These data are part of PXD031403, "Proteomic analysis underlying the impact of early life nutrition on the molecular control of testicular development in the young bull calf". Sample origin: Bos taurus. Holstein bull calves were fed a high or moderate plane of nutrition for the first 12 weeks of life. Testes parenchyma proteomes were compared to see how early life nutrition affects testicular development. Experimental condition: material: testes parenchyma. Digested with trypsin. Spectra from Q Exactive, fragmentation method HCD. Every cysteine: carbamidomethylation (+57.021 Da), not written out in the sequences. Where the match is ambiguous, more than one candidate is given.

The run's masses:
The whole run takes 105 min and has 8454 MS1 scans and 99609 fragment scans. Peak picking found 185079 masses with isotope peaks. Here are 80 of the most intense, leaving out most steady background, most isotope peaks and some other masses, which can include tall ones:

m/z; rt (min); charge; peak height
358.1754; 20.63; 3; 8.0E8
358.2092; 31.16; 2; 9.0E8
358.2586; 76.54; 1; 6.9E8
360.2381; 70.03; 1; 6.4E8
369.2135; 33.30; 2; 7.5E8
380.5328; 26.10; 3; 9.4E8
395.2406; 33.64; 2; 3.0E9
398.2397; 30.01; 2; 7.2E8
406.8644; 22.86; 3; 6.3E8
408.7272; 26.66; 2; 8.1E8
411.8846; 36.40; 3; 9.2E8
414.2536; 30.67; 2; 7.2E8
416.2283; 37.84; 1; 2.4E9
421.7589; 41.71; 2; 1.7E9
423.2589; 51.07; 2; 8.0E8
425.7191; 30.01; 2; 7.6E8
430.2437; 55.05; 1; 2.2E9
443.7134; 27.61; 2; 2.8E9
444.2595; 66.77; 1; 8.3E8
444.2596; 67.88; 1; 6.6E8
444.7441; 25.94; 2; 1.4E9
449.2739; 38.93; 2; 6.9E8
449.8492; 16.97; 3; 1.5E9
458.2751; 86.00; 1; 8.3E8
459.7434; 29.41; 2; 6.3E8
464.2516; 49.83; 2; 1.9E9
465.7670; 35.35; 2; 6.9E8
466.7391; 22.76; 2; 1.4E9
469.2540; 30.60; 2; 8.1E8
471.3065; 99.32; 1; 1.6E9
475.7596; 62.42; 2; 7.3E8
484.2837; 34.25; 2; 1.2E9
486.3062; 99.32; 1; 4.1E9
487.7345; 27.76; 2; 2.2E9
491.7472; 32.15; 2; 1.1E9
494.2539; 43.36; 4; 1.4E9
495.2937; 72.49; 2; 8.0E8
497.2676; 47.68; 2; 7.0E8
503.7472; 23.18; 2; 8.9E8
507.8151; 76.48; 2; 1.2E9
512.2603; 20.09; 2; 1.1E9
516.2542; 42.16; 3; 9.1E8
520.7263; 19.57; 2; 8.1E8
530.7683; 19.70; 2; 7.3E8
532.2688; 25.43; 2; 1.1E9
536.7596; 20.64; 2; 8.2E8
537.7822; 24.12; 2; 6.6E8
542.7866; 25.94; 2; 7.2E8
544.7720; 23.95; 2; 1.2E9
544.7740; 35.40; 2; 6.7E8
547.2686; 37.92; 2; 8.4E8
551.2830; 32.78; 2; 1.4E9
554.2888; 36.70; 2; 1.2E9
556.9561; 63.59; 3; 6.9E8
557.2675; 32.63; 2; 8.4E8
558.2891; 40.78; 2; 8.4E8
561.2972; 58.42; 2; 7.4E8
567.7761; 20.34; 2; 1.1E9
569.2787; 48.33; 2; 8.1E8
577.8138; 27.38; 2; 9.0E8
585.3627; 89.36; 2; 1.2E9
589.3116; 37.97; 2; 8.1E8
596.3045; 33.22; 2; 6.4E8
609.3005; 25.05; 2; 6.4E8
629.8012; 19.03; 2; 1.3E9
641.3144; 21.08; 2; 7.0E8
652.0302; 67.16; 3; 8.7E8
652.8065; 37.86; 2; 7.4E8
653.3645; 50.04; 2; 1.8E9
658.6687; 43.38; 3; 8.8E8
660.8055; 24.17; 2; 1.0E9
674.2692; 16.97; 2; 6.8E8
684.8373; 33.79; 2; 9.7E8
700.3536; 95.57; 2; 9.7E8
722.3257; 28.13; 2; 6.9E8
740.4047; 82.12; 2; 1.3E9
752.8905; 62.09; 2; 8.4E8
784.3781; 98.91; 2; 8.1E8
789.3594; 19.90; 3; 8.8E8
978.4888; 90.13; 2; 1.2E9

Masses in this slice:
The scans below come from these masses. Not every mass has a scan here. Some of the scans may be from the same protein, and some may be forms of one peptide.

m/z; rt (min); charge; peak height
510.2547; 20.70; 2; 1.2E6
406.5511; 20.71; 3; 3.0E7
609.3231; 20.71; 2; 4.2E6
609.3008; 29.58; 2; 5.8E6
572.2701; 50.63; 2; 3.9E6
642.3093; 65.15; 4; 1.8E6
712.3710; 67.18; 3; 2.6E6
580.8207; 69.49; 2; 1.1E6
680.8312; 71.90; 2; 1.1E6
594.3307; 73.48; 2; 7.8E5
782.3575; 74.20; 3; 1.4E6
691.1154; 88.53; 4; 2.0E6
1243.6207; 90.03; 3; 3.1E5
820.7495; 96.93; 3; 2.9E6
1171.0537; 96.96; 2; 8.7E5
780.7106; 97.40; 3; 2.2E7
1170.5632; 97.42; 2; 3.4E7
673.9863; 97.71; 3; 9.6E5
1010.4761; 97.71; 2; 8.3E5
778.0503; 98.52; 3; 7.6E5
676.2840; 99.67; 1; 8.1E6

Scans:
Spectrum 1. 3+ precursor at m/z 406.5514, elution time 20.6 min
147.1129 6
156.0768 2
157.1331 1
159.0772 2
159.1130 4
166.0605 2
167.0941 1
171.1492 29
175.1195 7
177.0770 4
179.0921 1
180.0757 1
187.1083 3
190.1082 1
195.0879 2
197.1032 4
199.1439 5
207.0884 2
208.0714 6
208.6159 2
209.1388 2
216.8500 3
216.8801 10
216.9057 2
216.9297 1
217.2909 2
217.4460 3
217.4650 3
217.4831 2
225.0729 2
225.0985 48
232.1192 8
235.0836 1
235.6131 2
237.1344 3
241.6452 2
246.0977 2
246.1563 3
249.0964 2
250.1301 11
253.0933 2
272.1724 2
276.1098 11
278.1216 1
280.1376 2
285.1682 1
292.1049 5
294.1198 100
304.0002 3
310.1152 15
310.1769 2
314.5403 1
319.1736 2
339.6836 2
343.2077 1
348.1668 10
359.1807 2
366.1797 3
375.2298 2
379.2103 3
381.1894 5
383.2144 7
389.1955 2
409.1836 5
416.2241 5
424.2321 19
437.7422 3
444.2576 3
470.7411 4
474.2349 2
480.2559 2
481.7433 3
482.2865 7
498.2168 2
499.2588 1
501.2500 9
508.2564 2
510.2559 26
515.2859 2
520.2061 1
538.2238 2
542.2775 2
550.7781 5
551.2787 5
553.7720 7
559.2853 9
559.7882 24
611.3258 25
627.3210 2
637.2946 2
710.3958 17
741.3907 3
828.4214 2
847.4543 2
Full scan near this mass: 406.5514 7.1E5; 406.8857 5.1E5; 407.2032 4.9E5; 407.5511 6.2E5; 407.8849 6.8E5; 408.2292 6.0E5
Top candidate: VVGDHVEVHAR
Confidence in the match: firm
Protein: Heat shock protein beta-6 (HSPB6, Q148F8)
Assignments: a2+ at 171.1492, y1+ at 175.1195, b2+ at 199.1439, y4++ at 241.6452, y2+ at 246.1563, int(GDH) at 310.1152, int(HVE-H2O) at 348.1668, int(HVE) at 366.1797, y3+ at 383.2144, int(VGDH) at 409.1836, y7++ at 424.2321, a5+ at 480.2559, y8++ at 481.7433, y4+ at 482.2865, y9-H2O++ at 501.2500, b5+ at 508.2564, y9++ at 510.2559, y10-H2O++ at 550.7781, y10-NH3++ at 551.2787, y10++ at 559.7882, y5+ at 611.3258, y6+ at 710.3958, y7+ at 847.4543

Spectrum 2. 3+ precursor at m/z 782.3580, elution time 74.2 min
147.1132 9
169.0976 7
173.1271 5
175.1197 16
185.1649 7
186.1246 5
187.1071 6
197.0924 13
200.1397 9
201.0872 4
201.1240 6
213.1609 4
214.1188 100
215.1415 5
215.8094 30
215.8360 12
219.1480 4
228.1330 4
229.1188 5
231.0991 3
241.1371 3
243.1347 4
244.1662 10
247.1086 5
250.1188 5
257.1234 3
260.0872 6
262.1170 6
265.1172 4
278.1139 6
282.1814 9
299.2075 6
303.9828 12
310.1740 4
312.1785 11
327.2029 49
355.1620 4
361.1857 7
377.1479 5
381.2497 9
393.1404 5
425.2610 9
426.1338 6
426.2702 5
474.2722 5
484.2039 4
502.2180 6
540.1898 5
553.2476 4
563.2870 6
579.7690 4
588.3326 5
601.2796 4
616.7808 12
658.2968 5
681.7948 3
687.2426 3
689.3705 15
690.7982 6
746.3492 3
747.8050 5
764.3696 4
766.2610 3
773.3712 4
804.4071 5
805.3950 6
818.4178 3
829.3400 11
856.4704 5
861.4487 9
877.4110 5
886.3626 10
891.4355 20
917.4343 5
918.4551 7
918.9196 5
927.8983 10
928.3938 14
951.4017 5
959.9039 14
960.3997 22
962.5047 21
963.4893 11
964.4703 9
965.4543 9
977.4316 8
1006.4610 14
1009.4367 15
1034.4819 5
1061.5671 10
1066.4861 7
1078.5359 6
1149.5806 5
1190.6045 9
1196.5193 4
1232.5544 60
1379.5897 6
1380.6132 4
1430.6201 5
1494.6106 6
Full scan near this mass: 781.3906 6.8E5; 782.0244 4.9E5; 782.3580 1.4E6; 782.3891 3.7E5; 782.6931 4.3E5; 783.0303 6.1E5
Top candidate: unidentified

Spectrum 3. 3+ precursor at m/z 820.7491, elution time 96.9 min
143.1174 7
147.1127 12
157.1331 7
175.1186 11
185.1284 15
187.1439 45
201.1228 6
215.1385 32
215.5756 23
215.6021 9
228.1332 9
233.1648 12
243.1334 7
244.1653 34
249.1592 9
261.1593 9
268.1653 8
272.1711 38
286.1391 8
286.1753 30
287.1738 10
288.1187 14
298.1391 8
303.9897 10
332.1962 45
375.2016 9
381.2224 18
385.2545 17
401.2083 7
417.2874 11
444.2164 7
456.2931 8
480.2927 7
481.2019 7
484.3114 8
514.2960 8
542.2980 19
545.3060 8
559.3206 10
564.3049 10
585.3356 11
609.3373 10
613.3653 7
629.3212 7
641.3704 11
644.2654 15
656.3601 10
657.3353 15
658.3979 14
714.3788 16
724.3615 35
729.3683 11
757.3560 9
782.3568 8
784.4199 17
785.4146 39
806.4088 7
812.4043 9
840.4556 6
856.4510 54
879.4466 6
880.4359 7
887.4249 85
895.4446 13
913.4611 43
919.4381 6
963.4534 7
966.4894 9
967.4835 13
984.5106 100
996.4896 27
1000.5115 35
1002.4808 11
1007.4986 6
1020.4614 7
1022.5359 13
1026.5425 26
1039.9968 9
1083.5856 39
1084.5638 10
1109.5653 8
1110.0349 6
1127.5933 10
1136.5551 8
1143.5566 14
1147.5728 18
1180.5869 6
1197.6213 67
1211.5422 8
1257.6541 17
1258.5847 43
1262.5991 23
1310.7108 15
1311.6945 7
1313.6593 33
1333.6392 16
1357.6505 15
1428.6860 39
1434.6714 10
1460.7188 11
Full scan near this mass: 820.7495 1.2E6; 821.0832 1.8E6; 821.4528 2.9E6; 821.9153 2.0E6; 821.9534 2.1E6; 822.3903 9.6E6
Top candidate: KIEIGDGAELTADFLYDEVHPK
Confidence in the match: firm
Protein: TWF2 protein (TWF2, A2VDX0)
Assignments: y1+ at 147.1127, y2+ at 244.1653, int(LTA-H2O) at 268.1653, int(IGD) at 286.1391, int(LTA) at 286.1753, int(TAD) at 288.1187, y3+ at 381.2224, y7++ at 444.2164, y4+ at 480.2927, int(DEVH) at 481.2019, b4+ at 484.3114, b11++ at 564.3049, y5+ at 609.3373, b6+ at 656.3601, b13++ at 657.3353, y6+ at 724.3615, b8+ at 784.4199, y7+ at 887.4249, b9-H2O+ at 895.4446, b9+ at 913.4611, y8+ at 1000.5115, b10+ at 1026.5425, y20++ at 1110.0349, b11+ at 1127.5933, y9+ at 1147.5728, y10+ at 1262.5991, b13+ at 1313.6593, y11+ at 1333.6392, y12+ at 1434.6714, b14+ at 1460.7188

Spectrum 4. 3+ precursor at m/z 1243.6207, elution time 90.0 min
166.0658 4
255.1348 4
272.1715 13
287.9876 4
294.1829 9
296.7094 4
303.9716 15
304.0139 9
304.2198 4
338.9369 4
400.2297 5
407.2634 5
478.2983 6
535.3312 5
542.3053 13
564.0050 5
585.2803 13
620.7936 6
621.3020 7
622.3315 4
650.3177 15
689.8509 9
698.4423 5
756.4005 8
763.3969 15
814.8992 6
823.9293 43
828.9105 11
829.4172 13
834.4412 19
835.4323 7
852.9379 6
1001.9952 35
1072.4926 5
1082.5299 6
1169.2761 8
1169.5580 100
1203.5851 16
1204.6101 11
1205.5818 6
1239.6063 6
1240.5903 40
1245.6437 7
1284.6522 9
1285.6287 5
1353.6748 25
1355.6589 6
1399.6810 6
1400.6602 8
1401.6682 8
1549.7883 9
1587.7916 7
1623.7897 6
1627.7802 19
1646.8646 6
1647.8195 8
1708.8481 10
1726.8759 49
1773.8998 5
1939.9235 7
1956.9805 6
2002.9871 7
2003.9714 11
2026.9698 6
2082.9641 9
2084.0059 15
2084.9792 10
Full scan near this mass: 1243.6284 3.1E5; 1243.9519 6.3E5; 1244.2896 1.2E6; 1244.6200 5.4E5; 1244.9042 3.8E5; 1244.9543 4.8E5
Top candidate: EVANAASDGLSRLDLDVPDSGPPVLAPSNDVDAAQPR
Confidence in the match: good
Protein: Pleckstrin homology domain-containing family O member 2 (PLEKHO2, Q32LQ1)
Assignments: y2+ at 272.1715, int(PPV) at 294.1829, y3+ at 400.2297, int(PPVL) at 407.2634, int(PPVLA) at 478.2983, y5+ at 542.3053, y11++ at 585.2803, y12++ at 620.7936, y7+ at 756.4005, y16++ at 823.9293, y20++ at 1001.9952, y10+ at 1072.4926, y11+ at 1169.5580, y12+ at 1240.5903, b13+ at 1284.6522, y13+ at 1353.6748, b14+ at 1399.6810, y15+ at 1549.7883, b16+ at 1627.7802, y16+ at 1646.8646, b17-H2O+ at 1708.8481, b17+ at 1726.8759, y20+ at 2002.9871

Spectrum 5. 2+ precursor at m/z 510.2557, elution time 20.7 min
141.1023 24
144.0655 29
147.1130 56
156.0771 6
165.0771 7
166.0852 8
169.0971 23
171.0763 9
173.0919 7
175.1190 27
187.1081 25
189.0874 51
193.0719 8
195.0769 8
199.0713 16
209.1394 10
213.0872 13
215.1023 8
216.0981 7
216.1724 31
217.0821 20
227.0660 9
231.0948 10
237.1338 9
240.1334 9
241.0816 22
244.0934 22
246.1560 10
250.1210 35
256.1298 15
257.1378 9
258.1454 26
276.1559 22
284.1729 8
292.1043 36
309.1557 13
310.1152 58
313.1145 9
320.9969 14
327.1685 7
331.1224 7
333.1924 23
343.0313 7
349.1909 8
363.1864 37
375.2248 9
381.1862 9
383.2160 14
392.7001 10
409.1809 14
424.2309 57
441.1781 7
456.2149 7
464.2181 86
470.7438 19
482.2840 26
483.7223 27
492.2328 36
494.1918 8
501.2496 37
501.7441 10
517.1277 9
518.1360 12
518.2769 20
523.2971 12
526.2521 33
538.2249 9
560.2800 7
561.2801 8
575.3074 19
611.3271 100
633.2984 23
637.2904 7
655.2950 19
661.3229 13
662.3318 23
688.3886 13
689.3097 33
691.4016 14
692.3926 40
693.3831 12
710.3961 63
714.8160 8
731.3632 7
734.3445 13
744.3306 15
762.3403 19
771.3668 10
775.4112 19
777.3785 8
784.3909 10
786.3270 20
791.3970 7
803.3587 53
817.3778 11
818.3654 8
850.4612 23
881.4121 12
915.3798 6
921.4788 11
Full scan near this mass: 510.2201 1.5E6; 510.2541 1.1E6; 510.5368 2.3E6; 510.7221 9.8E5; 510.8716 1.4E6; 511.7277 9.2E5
Relative to scan 1, the neutral mass is about 198.14 Da lighter. The two peak together, so the shorter may have broken off the longer in the ion source. The peaks in common include scan 1's y1+, y2+, y3+, y4+, y5+, y6+ and y7++. Moved by the same mass: scan 1's b5+ to 310.1152 (b3+ here).
Top candidate: GDHVEVHAR
Confidence in the match: firm
Protein: Heat shock protein beta-6 (HSPB6, Q148F8)
Assignments: y1+ at 175.1190, y2+ at 246.1560, b3-H2O+ at 292.1043, b3+ at 310.1152, a4+ at 381.1862, y3+ at 383.2160, b4+ at 409.1809, y7++ at 424.2309, y4+ at 482.2840, precursor-H2O++ at 501.2496, precursor-NH3++ at 501.7441, b5+ at 538.2249, y5+ at 611.3271, b6+ at 637.2904, y6+ at 710.3961

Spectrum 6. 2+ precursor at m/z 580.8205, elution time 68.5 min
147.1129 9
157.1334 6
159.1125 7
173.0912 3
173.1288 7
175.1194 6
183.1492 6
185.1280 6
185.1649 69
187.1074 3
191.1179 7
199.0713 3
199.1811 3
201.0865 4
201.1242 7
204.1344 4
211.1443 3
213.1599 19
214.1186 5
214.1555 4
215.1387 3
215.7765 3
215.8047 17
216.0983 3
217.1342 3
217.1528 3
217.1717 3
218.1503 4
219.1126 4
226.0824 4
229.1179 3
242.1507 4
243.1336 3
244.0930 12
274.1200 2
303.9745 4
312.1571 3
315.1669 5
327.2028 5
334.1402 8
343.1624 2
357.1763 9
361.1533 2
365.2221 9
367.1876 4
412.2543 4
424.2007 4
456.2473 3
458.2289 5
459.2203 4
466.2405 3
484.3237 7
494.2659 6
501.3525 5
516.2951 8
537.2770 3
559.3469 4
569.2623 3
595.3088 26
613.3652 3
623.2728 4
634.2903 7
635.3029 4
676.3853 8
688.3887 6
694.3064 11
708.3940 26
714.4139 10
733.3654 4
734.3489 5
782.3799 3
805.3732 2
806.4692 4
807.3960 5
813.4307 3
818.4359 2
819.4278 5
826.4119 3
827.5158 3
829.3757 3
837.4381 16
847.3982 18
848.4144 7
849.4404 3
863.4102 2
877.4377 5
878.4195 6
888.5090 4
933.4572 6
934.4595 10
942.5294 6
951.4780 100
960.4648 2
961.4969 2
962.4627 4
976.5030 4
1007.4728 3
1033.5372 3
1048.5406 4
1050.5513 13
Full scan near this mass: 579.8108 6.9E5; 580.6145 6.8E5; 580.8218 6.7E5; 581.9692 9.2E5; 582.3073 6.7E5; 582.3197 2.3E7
Top candidate: FADITEPLVR
Confidence in the match: good
Protein: Retrotransposon-like protein 1 (RTL1, Q52QI2)
Assignments: y1+ at 175.1194, a2+ at 191.1179, b2+ at 219.1126, b3+ at 334.1402, y4+ at 484.3237, y5+ at 613.3652, y6+ at 714.4139, y8+ at 942.5294
Likely also present: EHPGVNVEALAEESMK, 3+, precursor 580.62. Ions: y1+ at 147.1129, y5+ at 623.2728, b6+ at 634.2903, y6+ at 694.3064, b7+ at 733.3654, y7+ at 807.3960, y9+ at 1007.4728

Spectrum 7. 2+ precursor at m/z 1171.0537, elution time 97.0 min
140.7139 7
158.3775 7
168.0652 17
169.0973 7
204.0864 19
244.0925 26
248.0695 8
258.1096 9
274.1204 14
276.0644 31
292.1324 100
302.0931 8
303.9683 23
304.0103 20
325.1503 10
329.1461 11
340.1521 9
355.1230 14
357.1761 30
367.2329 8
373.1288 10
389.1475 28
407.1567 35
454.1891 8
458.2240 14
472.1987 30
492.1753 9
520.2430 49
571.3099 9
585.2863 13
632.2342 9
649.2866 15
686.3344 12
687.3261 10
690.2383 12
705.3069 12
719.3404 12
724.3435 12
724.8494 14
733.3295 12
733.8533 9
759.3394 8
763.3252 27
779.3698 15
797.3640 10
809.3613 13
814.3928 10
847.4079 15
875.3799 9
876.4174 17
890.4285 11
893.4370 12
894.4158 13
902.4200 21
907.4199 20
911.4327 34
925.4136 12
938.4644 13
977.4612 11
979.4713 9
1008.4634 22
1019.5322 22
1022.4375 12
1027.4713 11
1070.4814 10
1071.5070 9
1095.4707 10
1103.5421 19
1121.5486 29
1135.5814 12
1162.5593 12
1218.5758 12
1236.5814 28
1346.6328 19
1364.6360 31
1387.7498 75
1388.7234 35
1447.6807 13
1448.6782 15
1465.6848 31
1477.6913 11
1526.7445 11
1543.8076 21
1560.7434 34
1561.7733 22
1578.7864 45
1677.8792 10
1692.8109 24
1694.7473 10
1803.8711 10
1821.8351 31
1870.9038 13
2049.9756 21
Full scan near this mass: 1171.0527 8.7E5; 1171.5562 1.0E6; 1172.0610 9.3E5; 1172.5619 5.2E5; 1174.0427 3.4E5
Top candidate: EENVGLHQTLDQTLNELN(deam)CI
Confidence in the match: firm
Protein: Tropomyosin alpha-4 chain (TPM4, A6QR15)
Assignments: int(EN) at 244.0925, int(N(deam)C-CO) at 248.0695, y2-H2O+ at 274.1204, int(N(deam)C) at 276.0644, y2+ at 292.1324, b3-H2O+ at 355.1230, int(LDQ) at 357.1761, b3+ at 373.1288, y3-H2O+ at 389.1475, y3+ at 407.1567, b4-H2O+ at 454.1891, int(QTLD) at 458.2240, b4+ at 472.1987, y4+ at 520.2430, y5+ at 649.2866, b13-H2O++ at 724.3435, b13-NH3++ at 724.8494, y6+ at 763.3252, b7+ at 779.3698, y7+ at 876.4174, b16-H2O++ at 902.4200, b8+ at 907.4199, b16++ at 911.4327, y8+ at 977.4612, b9+ at 1008.4634, b10-H2O+ at 1103.5421, b10+ at 1121.5486, precursor-NH3++ at 1162.5593, b11-H2O+ at 1218.5758, b11+ at 1236.5814, b12-H2O+ at 1346.6328, b12+ at 1364.6360, b13-H2O+ at 1447.6807, b13-NH3+ at 1448.6782, b13+ at 1465.6848, b14-H2O+ at 1560.7434, b14-NH3+ at 1561.7733, b14+ at 1578.7864, b15+ at 1692.8109, b16-H2O+ at 1803.8711, b16+ at 1821.8351, b18+ at 2049.9756

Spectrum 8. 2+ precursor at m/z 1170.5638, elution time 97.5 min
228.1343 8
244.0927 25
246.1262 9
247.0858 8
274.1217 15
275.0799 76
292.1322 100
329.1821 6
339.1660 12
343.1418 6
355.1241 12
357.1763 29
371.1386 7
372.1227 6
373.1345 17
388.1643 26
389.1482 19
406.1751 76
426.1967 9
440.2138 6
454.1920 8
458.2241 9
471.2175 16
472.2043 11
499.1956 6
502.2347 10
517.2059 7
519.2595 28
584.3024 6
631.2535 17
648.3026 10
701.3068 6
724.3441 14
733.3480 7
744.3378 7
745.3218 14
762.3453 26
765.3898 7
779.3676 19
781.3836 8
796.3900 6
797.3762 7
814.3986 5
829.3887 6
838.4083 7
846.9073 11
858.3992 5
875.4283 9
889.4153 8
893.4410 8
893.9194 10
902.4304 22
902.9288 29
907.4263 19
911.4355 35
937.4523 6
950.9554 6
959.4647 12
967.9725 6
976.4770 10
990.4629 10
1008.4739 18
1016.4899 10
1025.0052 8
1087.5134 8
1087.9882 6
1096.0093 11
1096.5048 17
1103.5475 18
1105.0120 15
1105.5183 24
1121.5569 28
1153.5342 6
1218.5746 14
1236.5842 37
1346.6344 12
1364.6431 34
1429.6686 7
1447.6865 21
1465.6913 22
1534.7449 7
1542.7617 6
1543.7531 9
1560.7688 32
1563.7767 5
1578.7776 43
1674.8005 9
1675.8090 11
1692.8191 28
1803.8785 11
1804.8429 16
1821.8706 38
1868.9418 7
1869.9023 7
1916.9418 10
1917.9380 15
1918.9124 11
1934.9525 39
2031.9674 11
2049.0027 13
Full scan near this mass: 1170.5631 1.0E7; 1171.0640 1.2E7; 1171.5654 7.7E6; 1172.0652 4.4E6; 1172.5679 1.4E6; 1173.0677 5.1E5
Compared with scan 7, the neutral mass is about 0.98 Da lighter. Recurring here: scan 7's b11+, b12+, b13+, b14+, b15+, b16+, b16++ and y2+. Moved by the same mass: scan 7's b18+ to 2049.0027, y3+ to 406.1751, y4+ to 519.2595, y5+ to 648.3026, y6+ to 762.3453.
Top candidate: EENVGLHQTLDQTLNELNCI
Confidence in the match: firm
Protein: Tropomyosin alpha-4 chain (TPM4, A6QR15)
Assignments: int(LN) at 228.1343, int(EN) at 244.0927, int(NC-CO) at 247.0858, y2-H2O+ at 274.1217, int(NC) at 275.0799, y2+ at 292.1322, int(TLN) at 329.1821, b3-H2O+ at 355.1241, int(LDQ) at 357.1763, b3+ at 373.1345, y3-H2O+ at 388.1643, y3-NH3+ at 389.1482, y3+ at 406.1751, b4-H2O+ at 454.1920, int(QTLD) at 458.2241, int(NELN) at 471.2175, b4+ at 472.2043, y4-NH3+ at 502.2347, int(ELNC) at 517.2059, y4+ at 519.2595, y5+ at 648.3026, b13-H2O++ at 724.3441, b13++ at 733.3480, y6-H2O+ at 744.3378, y6-NH3+ at 745.3218, y6+ at 762.3453, b7+ at 779.3676, b14-NH3++ at 781.3836, b15++ at 846.9073, y7-NH3+ at 858.3992, y7+ at 875.4283, b8-H2O+ at 889.4153, b16-H2O++ at 902.4304, b16-NH3++ at 902.9288, b8+ at 907.4263, b16++ at 911.4355, b17++ at 967.9725, y8+ at 976.4770, b9-H2O+ at 990.4629, b9+ at 1008.4739, b18-NH3++ at 1016.4899, b18++ at 1025.0052, y9-NH3+ at 1087.5134, b19-H2O++ at 1096.0093, b19-NH3++ at 1096.5048, b10-H2O+ at 1103.5475, b19++ at 1105.0120, b19++ 13C at 1105.5183, b10+ at 1121.5569, b11-H2O+ at 1218.5746, b11+ at 1236.5842, b12-H2O+ at 1346.6344, b12+ at 1364.6431, b13-H2O+ at 1447.6865, b13+ at 1465.6913, y13-H2O+ at 1543.7531, b14-H2O+ at 1560.7688, b14+ at 1578.7776, b15-H2O+ at 1674.8005, b15-H2O+ 13C at 1675.8090, b15+ at 1692.8191, b16-NH3+ at 1804.8429, b16+ at 1821.8706, b17-H2O+ at 1916.9418, b17-H2O+ 13C at 1917.9380, b17+ at 1934.9525, b18-NH3+ at 2031.9674, b18+ at 2049.0027

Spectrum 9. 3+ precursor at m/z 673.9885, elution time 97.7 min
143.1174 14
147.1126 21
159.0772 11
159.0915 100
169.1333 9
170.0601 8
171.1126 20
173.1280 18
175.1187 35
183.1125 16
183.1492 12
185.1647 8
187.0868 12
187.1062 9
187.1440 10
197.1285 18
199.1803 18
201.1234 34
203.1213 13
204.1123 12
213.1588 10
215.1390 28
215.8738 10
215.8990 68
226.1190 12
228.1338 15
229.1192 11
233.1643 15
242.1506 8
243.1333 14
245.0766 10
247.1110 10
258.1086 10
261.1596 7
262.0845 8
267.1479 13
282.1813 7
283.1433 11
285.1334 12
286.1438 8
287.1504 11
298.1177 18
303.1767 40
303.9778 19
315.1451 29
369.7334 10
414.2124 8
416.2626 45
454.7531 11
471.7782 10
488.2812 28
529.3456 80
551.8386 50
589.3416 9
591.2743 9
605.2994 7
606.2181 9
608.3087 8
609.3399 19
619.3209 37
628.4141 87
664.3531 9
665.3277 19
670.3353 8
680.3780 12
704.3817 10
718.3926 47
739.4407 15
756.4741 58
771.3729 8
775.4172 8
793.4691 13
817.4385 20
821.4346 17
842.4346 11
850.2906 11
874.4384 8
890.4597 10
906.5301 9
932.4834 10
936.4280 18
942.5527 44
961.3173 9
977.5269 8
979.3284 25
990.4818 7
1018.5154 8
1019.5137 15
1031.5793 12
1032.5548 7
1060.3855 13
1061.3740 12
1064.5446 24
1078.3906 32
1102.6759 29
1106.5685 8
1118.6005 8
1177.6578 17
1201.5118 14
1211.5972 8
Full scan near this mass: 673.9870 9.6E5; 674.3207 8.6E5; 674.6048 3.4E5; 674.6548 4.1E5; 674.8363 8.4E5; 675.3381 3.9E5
Top candidate: M(ox)NSQEEDEVWQVIIGAR
Confidence in the match: firm
Protein: Diablo IAP-binding mitochondrial protein (DIABLO, A0AAA9T9X9)
Assignments: Imm-W at 159.0915, y1+ at 175.1187, int(IGA) at 242.1506, b2+ at 262.0845, y3+ at 303.1767, int(VWQ) at 414.2124, y4+ at 416.2626, y8++ at 471.7782, y5+ at 529.3456, b5+ at 606.2181, y6+ at 628.4141, y7-NH3+ at 739.4407, y7+ at 756.4741, b7+ at 850.2906, y8+ at 942.5527, b8-H2O+ at 961.3173, b8+ at 979.3284, b9-H2O+ at 1060.3855, b9-NH3+ at 1061.3740, b9+ at 1078.3906

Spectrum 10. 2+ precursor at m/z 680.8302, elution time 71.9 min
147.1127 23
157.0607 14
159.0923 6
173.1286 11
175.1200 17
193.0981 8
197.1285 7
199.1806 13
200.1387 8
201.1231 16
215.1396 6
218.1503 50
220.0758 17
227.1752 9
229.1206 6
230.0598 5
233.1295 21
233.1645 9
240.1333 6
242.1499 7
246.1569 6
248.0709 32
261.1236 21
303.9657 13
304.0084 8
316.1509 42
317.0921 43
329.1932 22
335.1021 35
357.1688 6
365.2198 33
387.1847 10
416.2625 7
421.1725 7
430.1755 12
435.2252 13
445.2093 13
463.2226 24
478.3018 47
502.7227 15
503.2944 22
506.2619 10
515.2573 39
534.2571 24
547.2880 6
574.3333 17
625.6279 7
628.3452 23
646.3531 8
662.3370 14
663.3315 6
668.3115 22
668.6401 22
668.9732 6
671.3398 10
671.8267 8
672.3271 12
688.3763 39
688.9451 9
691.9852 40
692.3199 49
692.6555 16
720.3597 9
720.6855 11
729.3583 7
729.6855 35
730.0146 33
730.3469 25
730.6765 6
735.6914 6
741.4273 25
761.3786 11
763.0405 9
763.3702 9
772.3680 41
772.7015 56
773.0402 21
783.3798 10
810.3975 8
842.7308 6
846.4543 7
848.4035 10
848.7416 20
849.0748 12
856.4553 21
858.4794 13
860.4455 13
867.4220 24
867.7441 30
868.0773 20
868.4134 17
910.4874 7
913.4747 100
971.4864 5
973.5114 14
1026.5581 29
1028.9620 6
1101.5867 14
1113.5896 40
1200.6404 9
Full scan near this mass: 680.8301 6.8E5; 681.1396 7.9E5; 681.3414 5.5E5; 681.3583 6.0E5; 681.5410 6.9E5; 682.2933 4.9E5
Top candidate: CSSLGDLLGEGPR
Confidence in the match: firm
Protein: Pleckstrin homology domain-containing family O member 2 (PLEKHO2, Q32LQ1)
Assignments: y1+ at 175.1200, a2+ at 220.0758, b2-H2O+ at 230.0598, b2+ at 248.0709, b3-H2O+ at 317.0921, y3+ at 329.1932, b3+ at 335.1021, b4-H2O+ at 430.1755, y5+ at 515.2573, y6+ at 628.3452, precursor-H2O++ at 671.8267, y7+ at 741.4273, y8+ at 856.4553, y9+ at 913.4747, y10+ at 1026.5581, y11+ at 1113.5896

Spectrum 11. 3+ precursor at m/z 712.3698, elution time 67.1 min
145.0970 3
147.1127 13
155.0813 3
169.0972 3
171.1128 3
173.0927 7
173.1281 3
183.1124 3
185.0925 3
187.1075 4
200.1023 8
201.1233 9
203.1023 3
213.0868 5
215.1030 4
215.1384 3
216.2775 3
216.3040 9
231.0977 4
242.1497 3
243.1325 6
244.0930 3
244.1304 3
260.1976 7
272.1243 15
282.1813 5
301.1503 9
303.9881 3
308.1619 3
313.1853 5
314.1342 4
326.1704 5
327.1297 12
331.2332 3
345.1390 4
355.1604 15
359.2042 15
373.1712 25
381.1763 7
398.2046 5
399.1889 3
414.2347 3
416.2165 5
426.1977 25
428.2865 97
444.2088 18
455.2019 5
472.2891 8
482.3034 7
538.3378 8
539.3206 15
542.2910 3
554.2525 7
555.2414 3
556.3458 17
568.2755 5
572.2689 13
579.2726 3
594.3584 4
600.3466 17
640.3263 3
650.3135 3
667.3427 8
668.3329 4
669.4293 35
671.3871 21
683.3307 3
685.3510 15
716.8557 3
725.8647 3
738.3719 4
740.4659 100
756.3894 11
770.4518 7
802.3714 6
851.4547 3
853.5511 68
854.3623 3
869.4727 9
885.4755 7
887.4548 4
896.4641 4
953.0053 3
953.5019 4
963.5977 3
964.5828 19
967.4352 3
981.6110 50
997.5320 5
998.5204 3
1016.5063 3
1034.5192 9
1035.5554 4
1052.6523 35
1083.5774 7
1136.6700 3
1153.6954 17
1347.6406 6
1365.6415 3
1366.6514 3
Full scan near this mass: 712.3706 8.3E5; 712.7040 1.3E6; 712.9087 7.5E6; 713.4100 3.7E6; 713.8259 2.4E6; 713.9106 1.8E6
Top candidate: ETIELVHTEPTDVAQLPSR
Confidence in the match: good
Protein: TWF2 protein (TWF2, A2VDX0)
Assignments: a2+ at 203.1023, b2-H2O+ at 213.0868, b2+ at 231.0977, b3-H2O+ at 326.1704, y3+ at 359.2042, y4+ at 472.2891, y10++ at 542.2910, y5+ at 600.3466, y6+ at 671.3871, b12++ at 683.3307, y13-H2O++ at 716.8557, y13++ at 725.8647, y7+ at 770.4518, y8+ at 885.4755, y16-H2O++ at 887.4548, y16++ at 896.4641, y17++ at 953.0053, y17++ 13C at 953.5019, b9-H2O+ at 1034.5192, y10+ at 1083.5774, b12-H2O+ at 1347.6406, b12+ at 1365.6415, b12+ 13C at 1366.6514
Likely also present: GDVTAQIALQPALK, 2+, precursor 712.91. Ions: y1+ at 147.1127, y2+ at 260.1976, b3+ at 272.1243, y3+ at 331.2332, b4+ at 373.1712, y4+ at 428.2865, b5+ at 444.2088, y5+ at 556.3458, b6+ at 572.2689, y6+ at 669.4293, b7+ at 685.3510, y7+ at 740.4659, b8+ at 756.3894, y8+ at 853.5511, b9+ at 869.4727, y9+ at 981.6110, b10+ at 997.5320, y10+ at 1052.6523, y11+ at 1153.6954

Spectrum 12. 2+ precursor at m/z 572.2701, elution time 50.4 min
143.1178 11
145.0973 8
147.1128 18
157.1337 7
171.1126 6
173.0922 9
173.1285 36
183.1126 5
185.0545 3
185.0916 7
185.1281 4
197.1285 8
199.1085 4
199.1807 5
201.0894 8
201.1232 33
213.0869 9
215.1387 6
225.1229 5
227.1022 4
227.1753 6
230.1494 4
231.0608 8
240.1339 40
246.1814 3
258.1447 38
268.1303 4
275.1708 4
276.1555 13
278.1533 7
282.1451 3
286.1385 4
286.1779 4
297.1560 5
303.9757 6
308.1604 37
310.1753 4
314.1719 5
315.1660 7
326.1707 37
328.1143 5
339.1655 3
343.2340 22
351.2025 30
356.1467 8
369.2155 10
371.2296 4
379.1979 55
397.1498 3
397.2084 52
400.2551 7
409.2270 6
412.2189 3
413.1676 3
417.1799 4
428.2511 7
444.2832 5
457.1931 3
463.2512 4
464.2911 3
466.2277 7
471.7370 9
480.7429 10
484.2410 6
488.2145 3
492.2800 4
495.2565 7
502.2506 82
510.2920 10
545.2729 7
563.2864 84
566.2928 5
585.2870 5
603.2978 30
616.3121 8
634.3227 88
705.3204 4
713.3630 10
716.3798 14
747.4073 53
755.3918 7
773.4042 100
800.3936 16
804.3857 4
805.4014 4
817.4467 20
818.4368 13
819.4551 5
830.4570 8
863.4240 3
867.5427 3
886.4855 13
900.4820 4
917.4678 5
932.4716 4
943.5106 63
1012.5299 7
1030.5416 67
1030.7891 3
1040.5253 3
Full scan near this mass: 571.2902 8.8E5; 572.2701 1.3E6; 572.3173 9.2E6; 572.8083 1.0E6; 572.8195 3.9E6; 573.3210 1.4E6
Top candidate: DDLSFAGYQK
Confidence in the match: good
Protein: TWF2 protein (TWF2, A2VDX0)
Assignments: y1+ at 147.1128, b2+ at 231.0608, y2-NH3+ at 258.1447, y2+ at 275.1708, b4-H2O+ at 413.1676, y4+ at 495.2565, y5+ at 566.2928, y6+ at 713.3630, y7+ at 800.3936
Likely also present: ISGLGLTPEEK, 2+, precursor 572.32. Ions: b2+ at 201.1232, y2+ at 276.1555, b4+ at 371.2296, b5+ at 428.2511, y4+ at 502.2506, y5+ at 603.2978, y6+ at 716.3798, y7+ at 773.4042, y8+ at 886.4855, y9+ at 943.5106, y10+ at 1030.5416

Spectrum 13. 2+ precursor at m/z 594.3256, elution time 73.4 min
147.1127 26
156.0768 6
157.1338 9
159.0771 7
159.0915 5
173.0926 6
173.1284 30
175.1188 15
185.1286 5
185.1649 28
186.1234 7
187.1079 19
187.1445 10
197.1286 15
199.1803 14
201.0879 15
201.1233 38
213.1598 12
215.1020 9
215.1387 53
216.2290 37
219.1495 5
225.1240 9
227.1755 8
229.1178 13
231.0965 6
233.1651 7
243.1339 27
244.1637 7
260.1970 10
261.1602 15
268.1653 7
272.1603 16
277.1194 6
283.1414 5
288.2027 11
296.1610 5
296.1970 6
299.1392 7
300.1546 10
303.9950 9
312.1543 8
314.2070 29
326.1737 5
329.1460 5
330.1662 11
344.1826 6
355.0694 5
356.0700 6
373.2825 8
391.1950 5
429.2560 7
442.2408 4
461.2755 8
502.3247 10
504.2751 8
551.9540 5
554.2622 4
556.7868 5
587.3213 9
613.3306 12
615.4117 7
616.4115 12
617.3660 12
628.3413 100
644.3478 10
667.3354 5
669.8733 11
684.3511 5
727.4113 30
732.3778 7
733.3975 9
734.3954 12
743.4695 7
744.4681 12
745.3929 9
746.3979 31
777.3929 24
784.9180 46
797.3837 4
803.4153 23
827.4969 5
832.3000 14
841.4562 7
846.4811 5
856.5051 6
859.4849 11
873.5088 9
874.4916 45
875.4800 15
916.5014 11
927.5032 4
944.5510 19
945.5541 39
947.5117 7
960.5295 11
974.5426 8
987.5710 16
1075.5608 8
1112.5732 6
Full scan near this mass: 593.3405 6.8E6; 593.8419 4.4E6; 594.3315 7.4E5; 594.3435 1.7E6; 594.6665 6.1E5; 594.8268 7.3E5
Top candidate: SALLADDLEIK
Confidence in the match: good
Protein: EVI2B protein (EVI2B, A5PKF3)
Assignments: y1+ at 147.1127, b2+ at 159.0771, a3+ at 244.1637, y2+ at 260.1970, b3+ at 272.1603, y4+ at 502.3247, y6+ at 732.3778, y7+ at 803.4153, y8+ at 916.5014
Likely also present: IDTIEIITDR, 2+, precursor 594.83. Ions: y1+ at 175.1188, b2+ at 229.1178, b3+ at 330.1662, y3+ at 391.1950, y4+ at 504.2751, y5+ at 617.3660, y7+ at 859.4849, y9+ at 1075.5608

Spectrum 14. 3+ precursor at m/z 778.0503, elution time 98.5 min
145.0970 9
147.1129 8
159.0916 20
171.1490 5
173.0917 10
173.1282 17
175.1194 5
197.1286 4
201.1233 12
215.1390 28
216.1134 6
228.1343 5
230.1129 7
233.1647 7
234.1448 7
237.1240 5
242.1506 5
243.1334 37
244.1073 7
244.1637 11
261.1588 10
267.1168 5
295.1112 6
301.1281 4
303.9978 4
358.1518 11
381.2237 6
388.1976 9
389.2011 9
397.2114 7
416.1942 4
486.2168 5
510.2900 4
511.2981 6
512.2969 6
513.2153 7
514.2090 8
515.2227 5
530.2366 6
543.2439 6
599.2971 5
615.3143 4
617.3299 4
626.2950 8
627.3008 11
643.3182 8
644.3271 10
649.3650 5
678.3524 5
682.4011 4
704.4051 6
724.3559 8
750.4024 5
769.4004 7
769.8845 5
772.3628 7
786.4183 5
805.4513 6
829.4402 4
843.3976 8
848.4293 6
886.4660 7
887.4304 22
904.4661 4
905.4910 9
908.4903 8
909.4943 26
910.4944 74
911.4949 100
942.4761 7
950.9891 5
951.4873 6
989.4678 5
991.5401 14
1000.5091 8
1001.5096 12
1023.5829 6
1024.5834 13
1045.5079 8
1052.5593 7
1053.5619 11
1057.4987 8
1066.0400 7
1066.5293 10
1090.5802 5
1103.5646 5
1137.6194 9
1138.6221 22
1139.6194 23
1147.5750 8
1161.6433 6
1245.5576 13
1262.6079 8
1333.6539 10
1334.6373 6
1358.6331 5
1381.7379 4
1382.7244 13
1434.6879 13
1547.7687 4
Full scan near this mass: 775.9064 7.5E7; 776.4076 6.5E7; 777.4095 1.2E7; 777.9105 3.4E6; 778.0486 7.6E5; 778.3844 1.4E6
Compared with scan 3, this peptide measures about 128.10 Da lighter. The peaks in common include that scan's y3+, y6+, y7+, y8+, y9+, y10+, y11+ and y12+.
Top candidate: IEIGDGAELTADFLYDEVHPK
Confidence in the match: firm
Protein: TWF2 protein (TWF2, A2VDX0)
Assignments: y1+ at 147.1129, a2+ at 215.1390, b2+ at 243.1334, y2+ at 244.1637, y3+ at 381.2237, y6+ at 724.3559, precursor-NH3+++ at 772.3628, y7+ at 887.4304, y8+ at 1000.5091, y19++ at 1045.5079, y9+ at 1147.5750, y10+ at 1262.6079, y11+ at 1333.6539, y12+ at 1434.6879, y13+ at 1547.7687
Likely also present: VVIGMDVAASEFYR, 2+, precursor 778.89. Ions: y1+ at 175.1194, b6+ at 615.3143, y7+ at 843.3976, y9+ at 1057.4987, y11+ at 1245.5576, y12+ at 1358.6331

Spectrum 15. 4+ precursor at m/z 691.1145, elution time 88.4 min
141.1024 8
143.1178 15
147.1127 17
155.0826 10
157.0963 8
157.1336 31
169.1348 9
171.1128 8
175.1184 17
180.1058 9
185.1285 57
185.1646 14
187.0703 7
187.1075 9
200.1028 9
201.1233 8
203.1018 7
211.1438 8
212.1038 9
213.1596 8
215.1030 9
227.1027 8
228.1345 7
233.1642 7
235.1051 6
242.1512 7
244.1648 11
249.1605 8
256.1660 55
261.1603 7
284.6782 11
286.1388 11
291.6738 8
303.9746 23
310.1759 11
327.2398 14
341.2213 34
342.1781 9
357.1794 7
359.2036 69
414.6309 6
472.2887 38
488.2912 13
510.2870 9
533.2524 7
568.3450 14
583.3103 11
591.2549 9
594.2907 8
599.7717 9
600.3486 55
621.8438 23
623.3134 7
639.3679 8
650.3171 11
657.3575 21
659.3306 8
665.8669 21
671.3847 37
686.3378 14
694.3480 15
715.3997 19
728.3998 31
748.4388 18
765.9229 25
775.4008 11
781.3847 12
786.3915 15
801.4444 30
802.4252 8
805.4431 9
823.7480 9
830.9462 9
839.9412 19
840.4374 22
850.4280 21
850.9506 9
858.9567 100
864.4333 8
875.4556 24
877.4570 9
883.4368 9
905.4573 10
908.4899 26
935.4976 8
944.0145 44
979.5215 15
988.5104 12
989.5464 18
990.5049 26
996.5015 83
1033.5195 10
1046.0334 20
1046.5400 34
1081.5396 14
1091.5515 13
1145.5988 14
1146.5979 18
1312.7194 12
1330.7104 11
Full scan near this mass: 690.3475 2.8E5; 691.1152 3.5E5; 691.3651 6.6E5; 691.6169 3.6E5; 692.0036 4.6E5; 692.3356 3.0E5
Compared with scan 11, this peptide measures about 626.34 Da heavier. Shared peaks include scan 11's y3+, y4+, y5+ and y6+. Moved by the same mass, divided by the ion's charge: that scan's b12++ to 996.5015 (b17++ here).
Top candidate: LDLERETIELVHTEPTDVAQLPSR
Confidence in the match: good
Protein: TWF2 protein (TWF2, A2VDX0)
Assignments: y1+ at 175.1184, y3++ at 180.1058, a2+ at 201.1233, y4-NH3++ at 228.1345, int(DVA) at 286.1388, y5-H2O++ at 291.6738, y3-NH3+ at 342.1781, y3+ at 359.2036, y4+ at 472.2887, y5+ at 600.3486, y6+ at 671.3847, b14++ at 839.9412, b14++ 13C at 840.4374, y17-H2O++ at 944.0145, b17++ at 996.5015, b18++ at 1046.0334, b18++ 13C at 1046.5400, b19++ at 1081.5396, b20++ at 1145.5988
Likely also present: VDGHTLASSNTDFAFSLYK, 3+, precursor 691.67. Ions: y1+ at 147.1127, b2+ at 215.1030, y2+ at 310.1759, b6+ at 623.3134, y5+ at 657.3575, b7+ at 694.3480, y6+ at 728.3998, b8+ at 781.3847

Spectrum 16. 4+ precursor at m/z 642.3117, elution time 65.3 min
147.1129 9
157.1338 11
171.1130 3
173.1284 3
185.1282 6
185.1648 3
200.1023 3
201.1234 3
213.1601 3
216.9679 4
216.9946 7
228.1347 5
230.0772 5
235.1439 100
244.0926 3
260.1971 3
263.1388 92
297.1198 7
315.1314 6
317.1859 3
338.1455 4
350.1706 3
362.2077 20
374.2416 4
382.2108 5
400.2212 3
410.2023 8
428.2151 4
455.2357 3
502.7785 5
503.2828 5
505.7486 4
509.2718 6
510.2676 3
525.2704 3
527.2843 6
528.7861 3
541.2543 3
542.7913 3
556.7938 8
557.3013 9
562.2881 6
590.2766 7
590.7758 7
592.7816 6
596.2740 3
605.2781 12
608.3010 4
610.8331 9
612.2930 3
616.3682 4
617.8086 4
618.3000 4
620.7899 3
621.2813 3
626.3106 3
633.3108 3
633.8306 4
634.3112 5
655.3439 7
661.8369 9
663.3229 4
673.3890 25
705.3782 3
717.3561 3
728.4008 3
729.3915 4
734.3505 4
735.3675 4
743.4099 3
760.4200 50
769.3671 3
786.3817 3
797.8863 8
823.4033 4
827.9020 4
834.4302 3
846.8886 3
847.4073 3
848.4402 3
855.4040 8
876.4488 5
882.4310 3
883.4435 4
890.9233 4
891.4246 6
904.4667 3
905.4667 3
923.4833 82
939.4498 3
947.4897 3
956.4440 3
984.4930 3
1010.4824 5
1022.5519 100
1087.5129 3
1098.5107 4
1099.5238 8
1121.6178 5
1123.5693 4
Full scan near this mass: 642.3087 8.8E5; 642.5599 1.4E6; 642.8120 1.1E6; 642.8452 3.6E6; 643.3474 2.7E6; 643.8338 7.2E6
Top candidate: ENALVQMADGSQAQLAM(ox)SHLNGHK
Confidence in the match: good
Protein: Polypyrimidine tract-binding protein 1 (PTBP1, Q8WN55)
Assignments: y1+ at 147.1129, b2+ at 244.0926, b3-H2O+ at 297.1198, b3+ at 315.1314, a4+ at 400.2212, b4-H2O+ at 410.2023, b4+ at 428.2151, y4+ at 455.2357, y9++ at 505.7486, b5-H2O+ at 509.2718, b5+ at 527.2843, y10++ at 562.2881, y11-NH3++ at 617.8086, y11++ at 626.3106, b6+ at 655.3439, y12++ at 661.8369, y6+ at 705.3782, y13-NH3++ at 717.3561, b7+ at 786.3817, y15++ at 797.8863, y16-CH4SO++ at 823.4033, y16-NH3++ at 846.8886, y16++ at 855.4040, y17++ at 890.9233, y17++ 13C at 891.4246, y8+ at 939.4498, y18++ at 956.4440, y9+ at 1010.4824, y10+ at 1123.5693
Likely also present: YVVYSGLENIK, 2+, precursor 642.85. Ions: y2+ at 260.1971, b2+ at 263.1388, b3+ at 362.2077, y3+ at 374.2416, y4+ at 503.2828, b4+ at 525.2704, y5+ at 616.3682, y6+ at 673.3890, y7+ at 760.4200, y8+ at 923.4833, y9+ at 1022.5519, y10+ at 1121.6178

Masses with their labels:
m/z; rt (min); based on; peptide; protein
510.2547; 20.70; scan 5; GDHVEVHAR; HSPB6
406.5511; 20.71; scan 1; VVGDHVEVHAR; HSPB6
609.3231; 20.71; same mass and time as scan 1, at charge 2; VVGDHVEVHAR; HSPB6
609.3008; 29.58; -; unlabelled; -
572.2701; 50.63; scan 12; DDLSFAGYQK; TWF2
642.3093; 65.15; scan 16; ENALVQMADGSQAQLAM(ox)SHLNGHK; PTBP1
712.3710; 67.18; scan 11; ETIELVHTEPTDVAQLPSR; TWF2
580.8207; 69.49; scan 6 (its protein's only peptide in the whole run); FADITEPLVR; RTL1 (rests on one peptide)
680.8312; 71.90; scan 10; CSSLGDLLGEGPR; PLEKHO2
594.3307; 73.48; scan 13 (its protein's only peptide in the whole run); SALLADDLEIK; EVI2B (rests on one peptide)
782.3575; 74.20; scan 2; unlabelled; -
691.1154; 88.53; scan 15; LDLERETIELVHTEPTDVAQLPSR; TWF2
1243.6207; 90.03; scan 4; EVANAASDGLSRLDLDVPDSGPPVLAPSNDVDAAQPR; PLEKHO2
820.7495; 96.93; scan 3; KIEIGDGAELTADFLYDEVHPK; TWF2
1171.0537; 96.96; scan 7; EENVGLHQTLDQTLNELN(deam)CI; TPM4
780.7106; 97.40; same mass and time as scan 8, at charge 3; EENVGLHQTLDQTLNELNCI; TPM4
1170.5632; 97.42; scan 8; EENVGLHQTLDQTLNELNCI; TPM4
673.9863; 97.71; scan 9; M(ox)NSQEEDEVWQVIIGAR; DIABLO
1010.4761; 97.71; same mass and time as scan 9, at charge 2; M(ox)NSQEEDEVWQVIIGAR; DIABLO
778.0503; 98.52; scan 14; IEIGDGAELTADFLYDEVHPK; TWF2
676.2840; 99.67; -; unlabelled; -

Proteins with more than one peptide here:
- Scans 1 and 5: 2 peptides of Heat shock protein beta-6 (HSPB6, Q148F8). These scans cover residues 92-102 of its 164 residues.
- Scans 3, 11, 12, 14 and 15: 5 peptides of TWF2 protein (TWF2, A2VDX0). These scans cover residues 127-136, 205-228 and 294-315 of its 349 residues.
- Scans 4 and 10: 2 peptides of Pleckstrin homology domain-containing family O member 2 (PLEKHO2, Q32LQ1). These scans cover residues 161-197 and 397-409 of its 499 residues.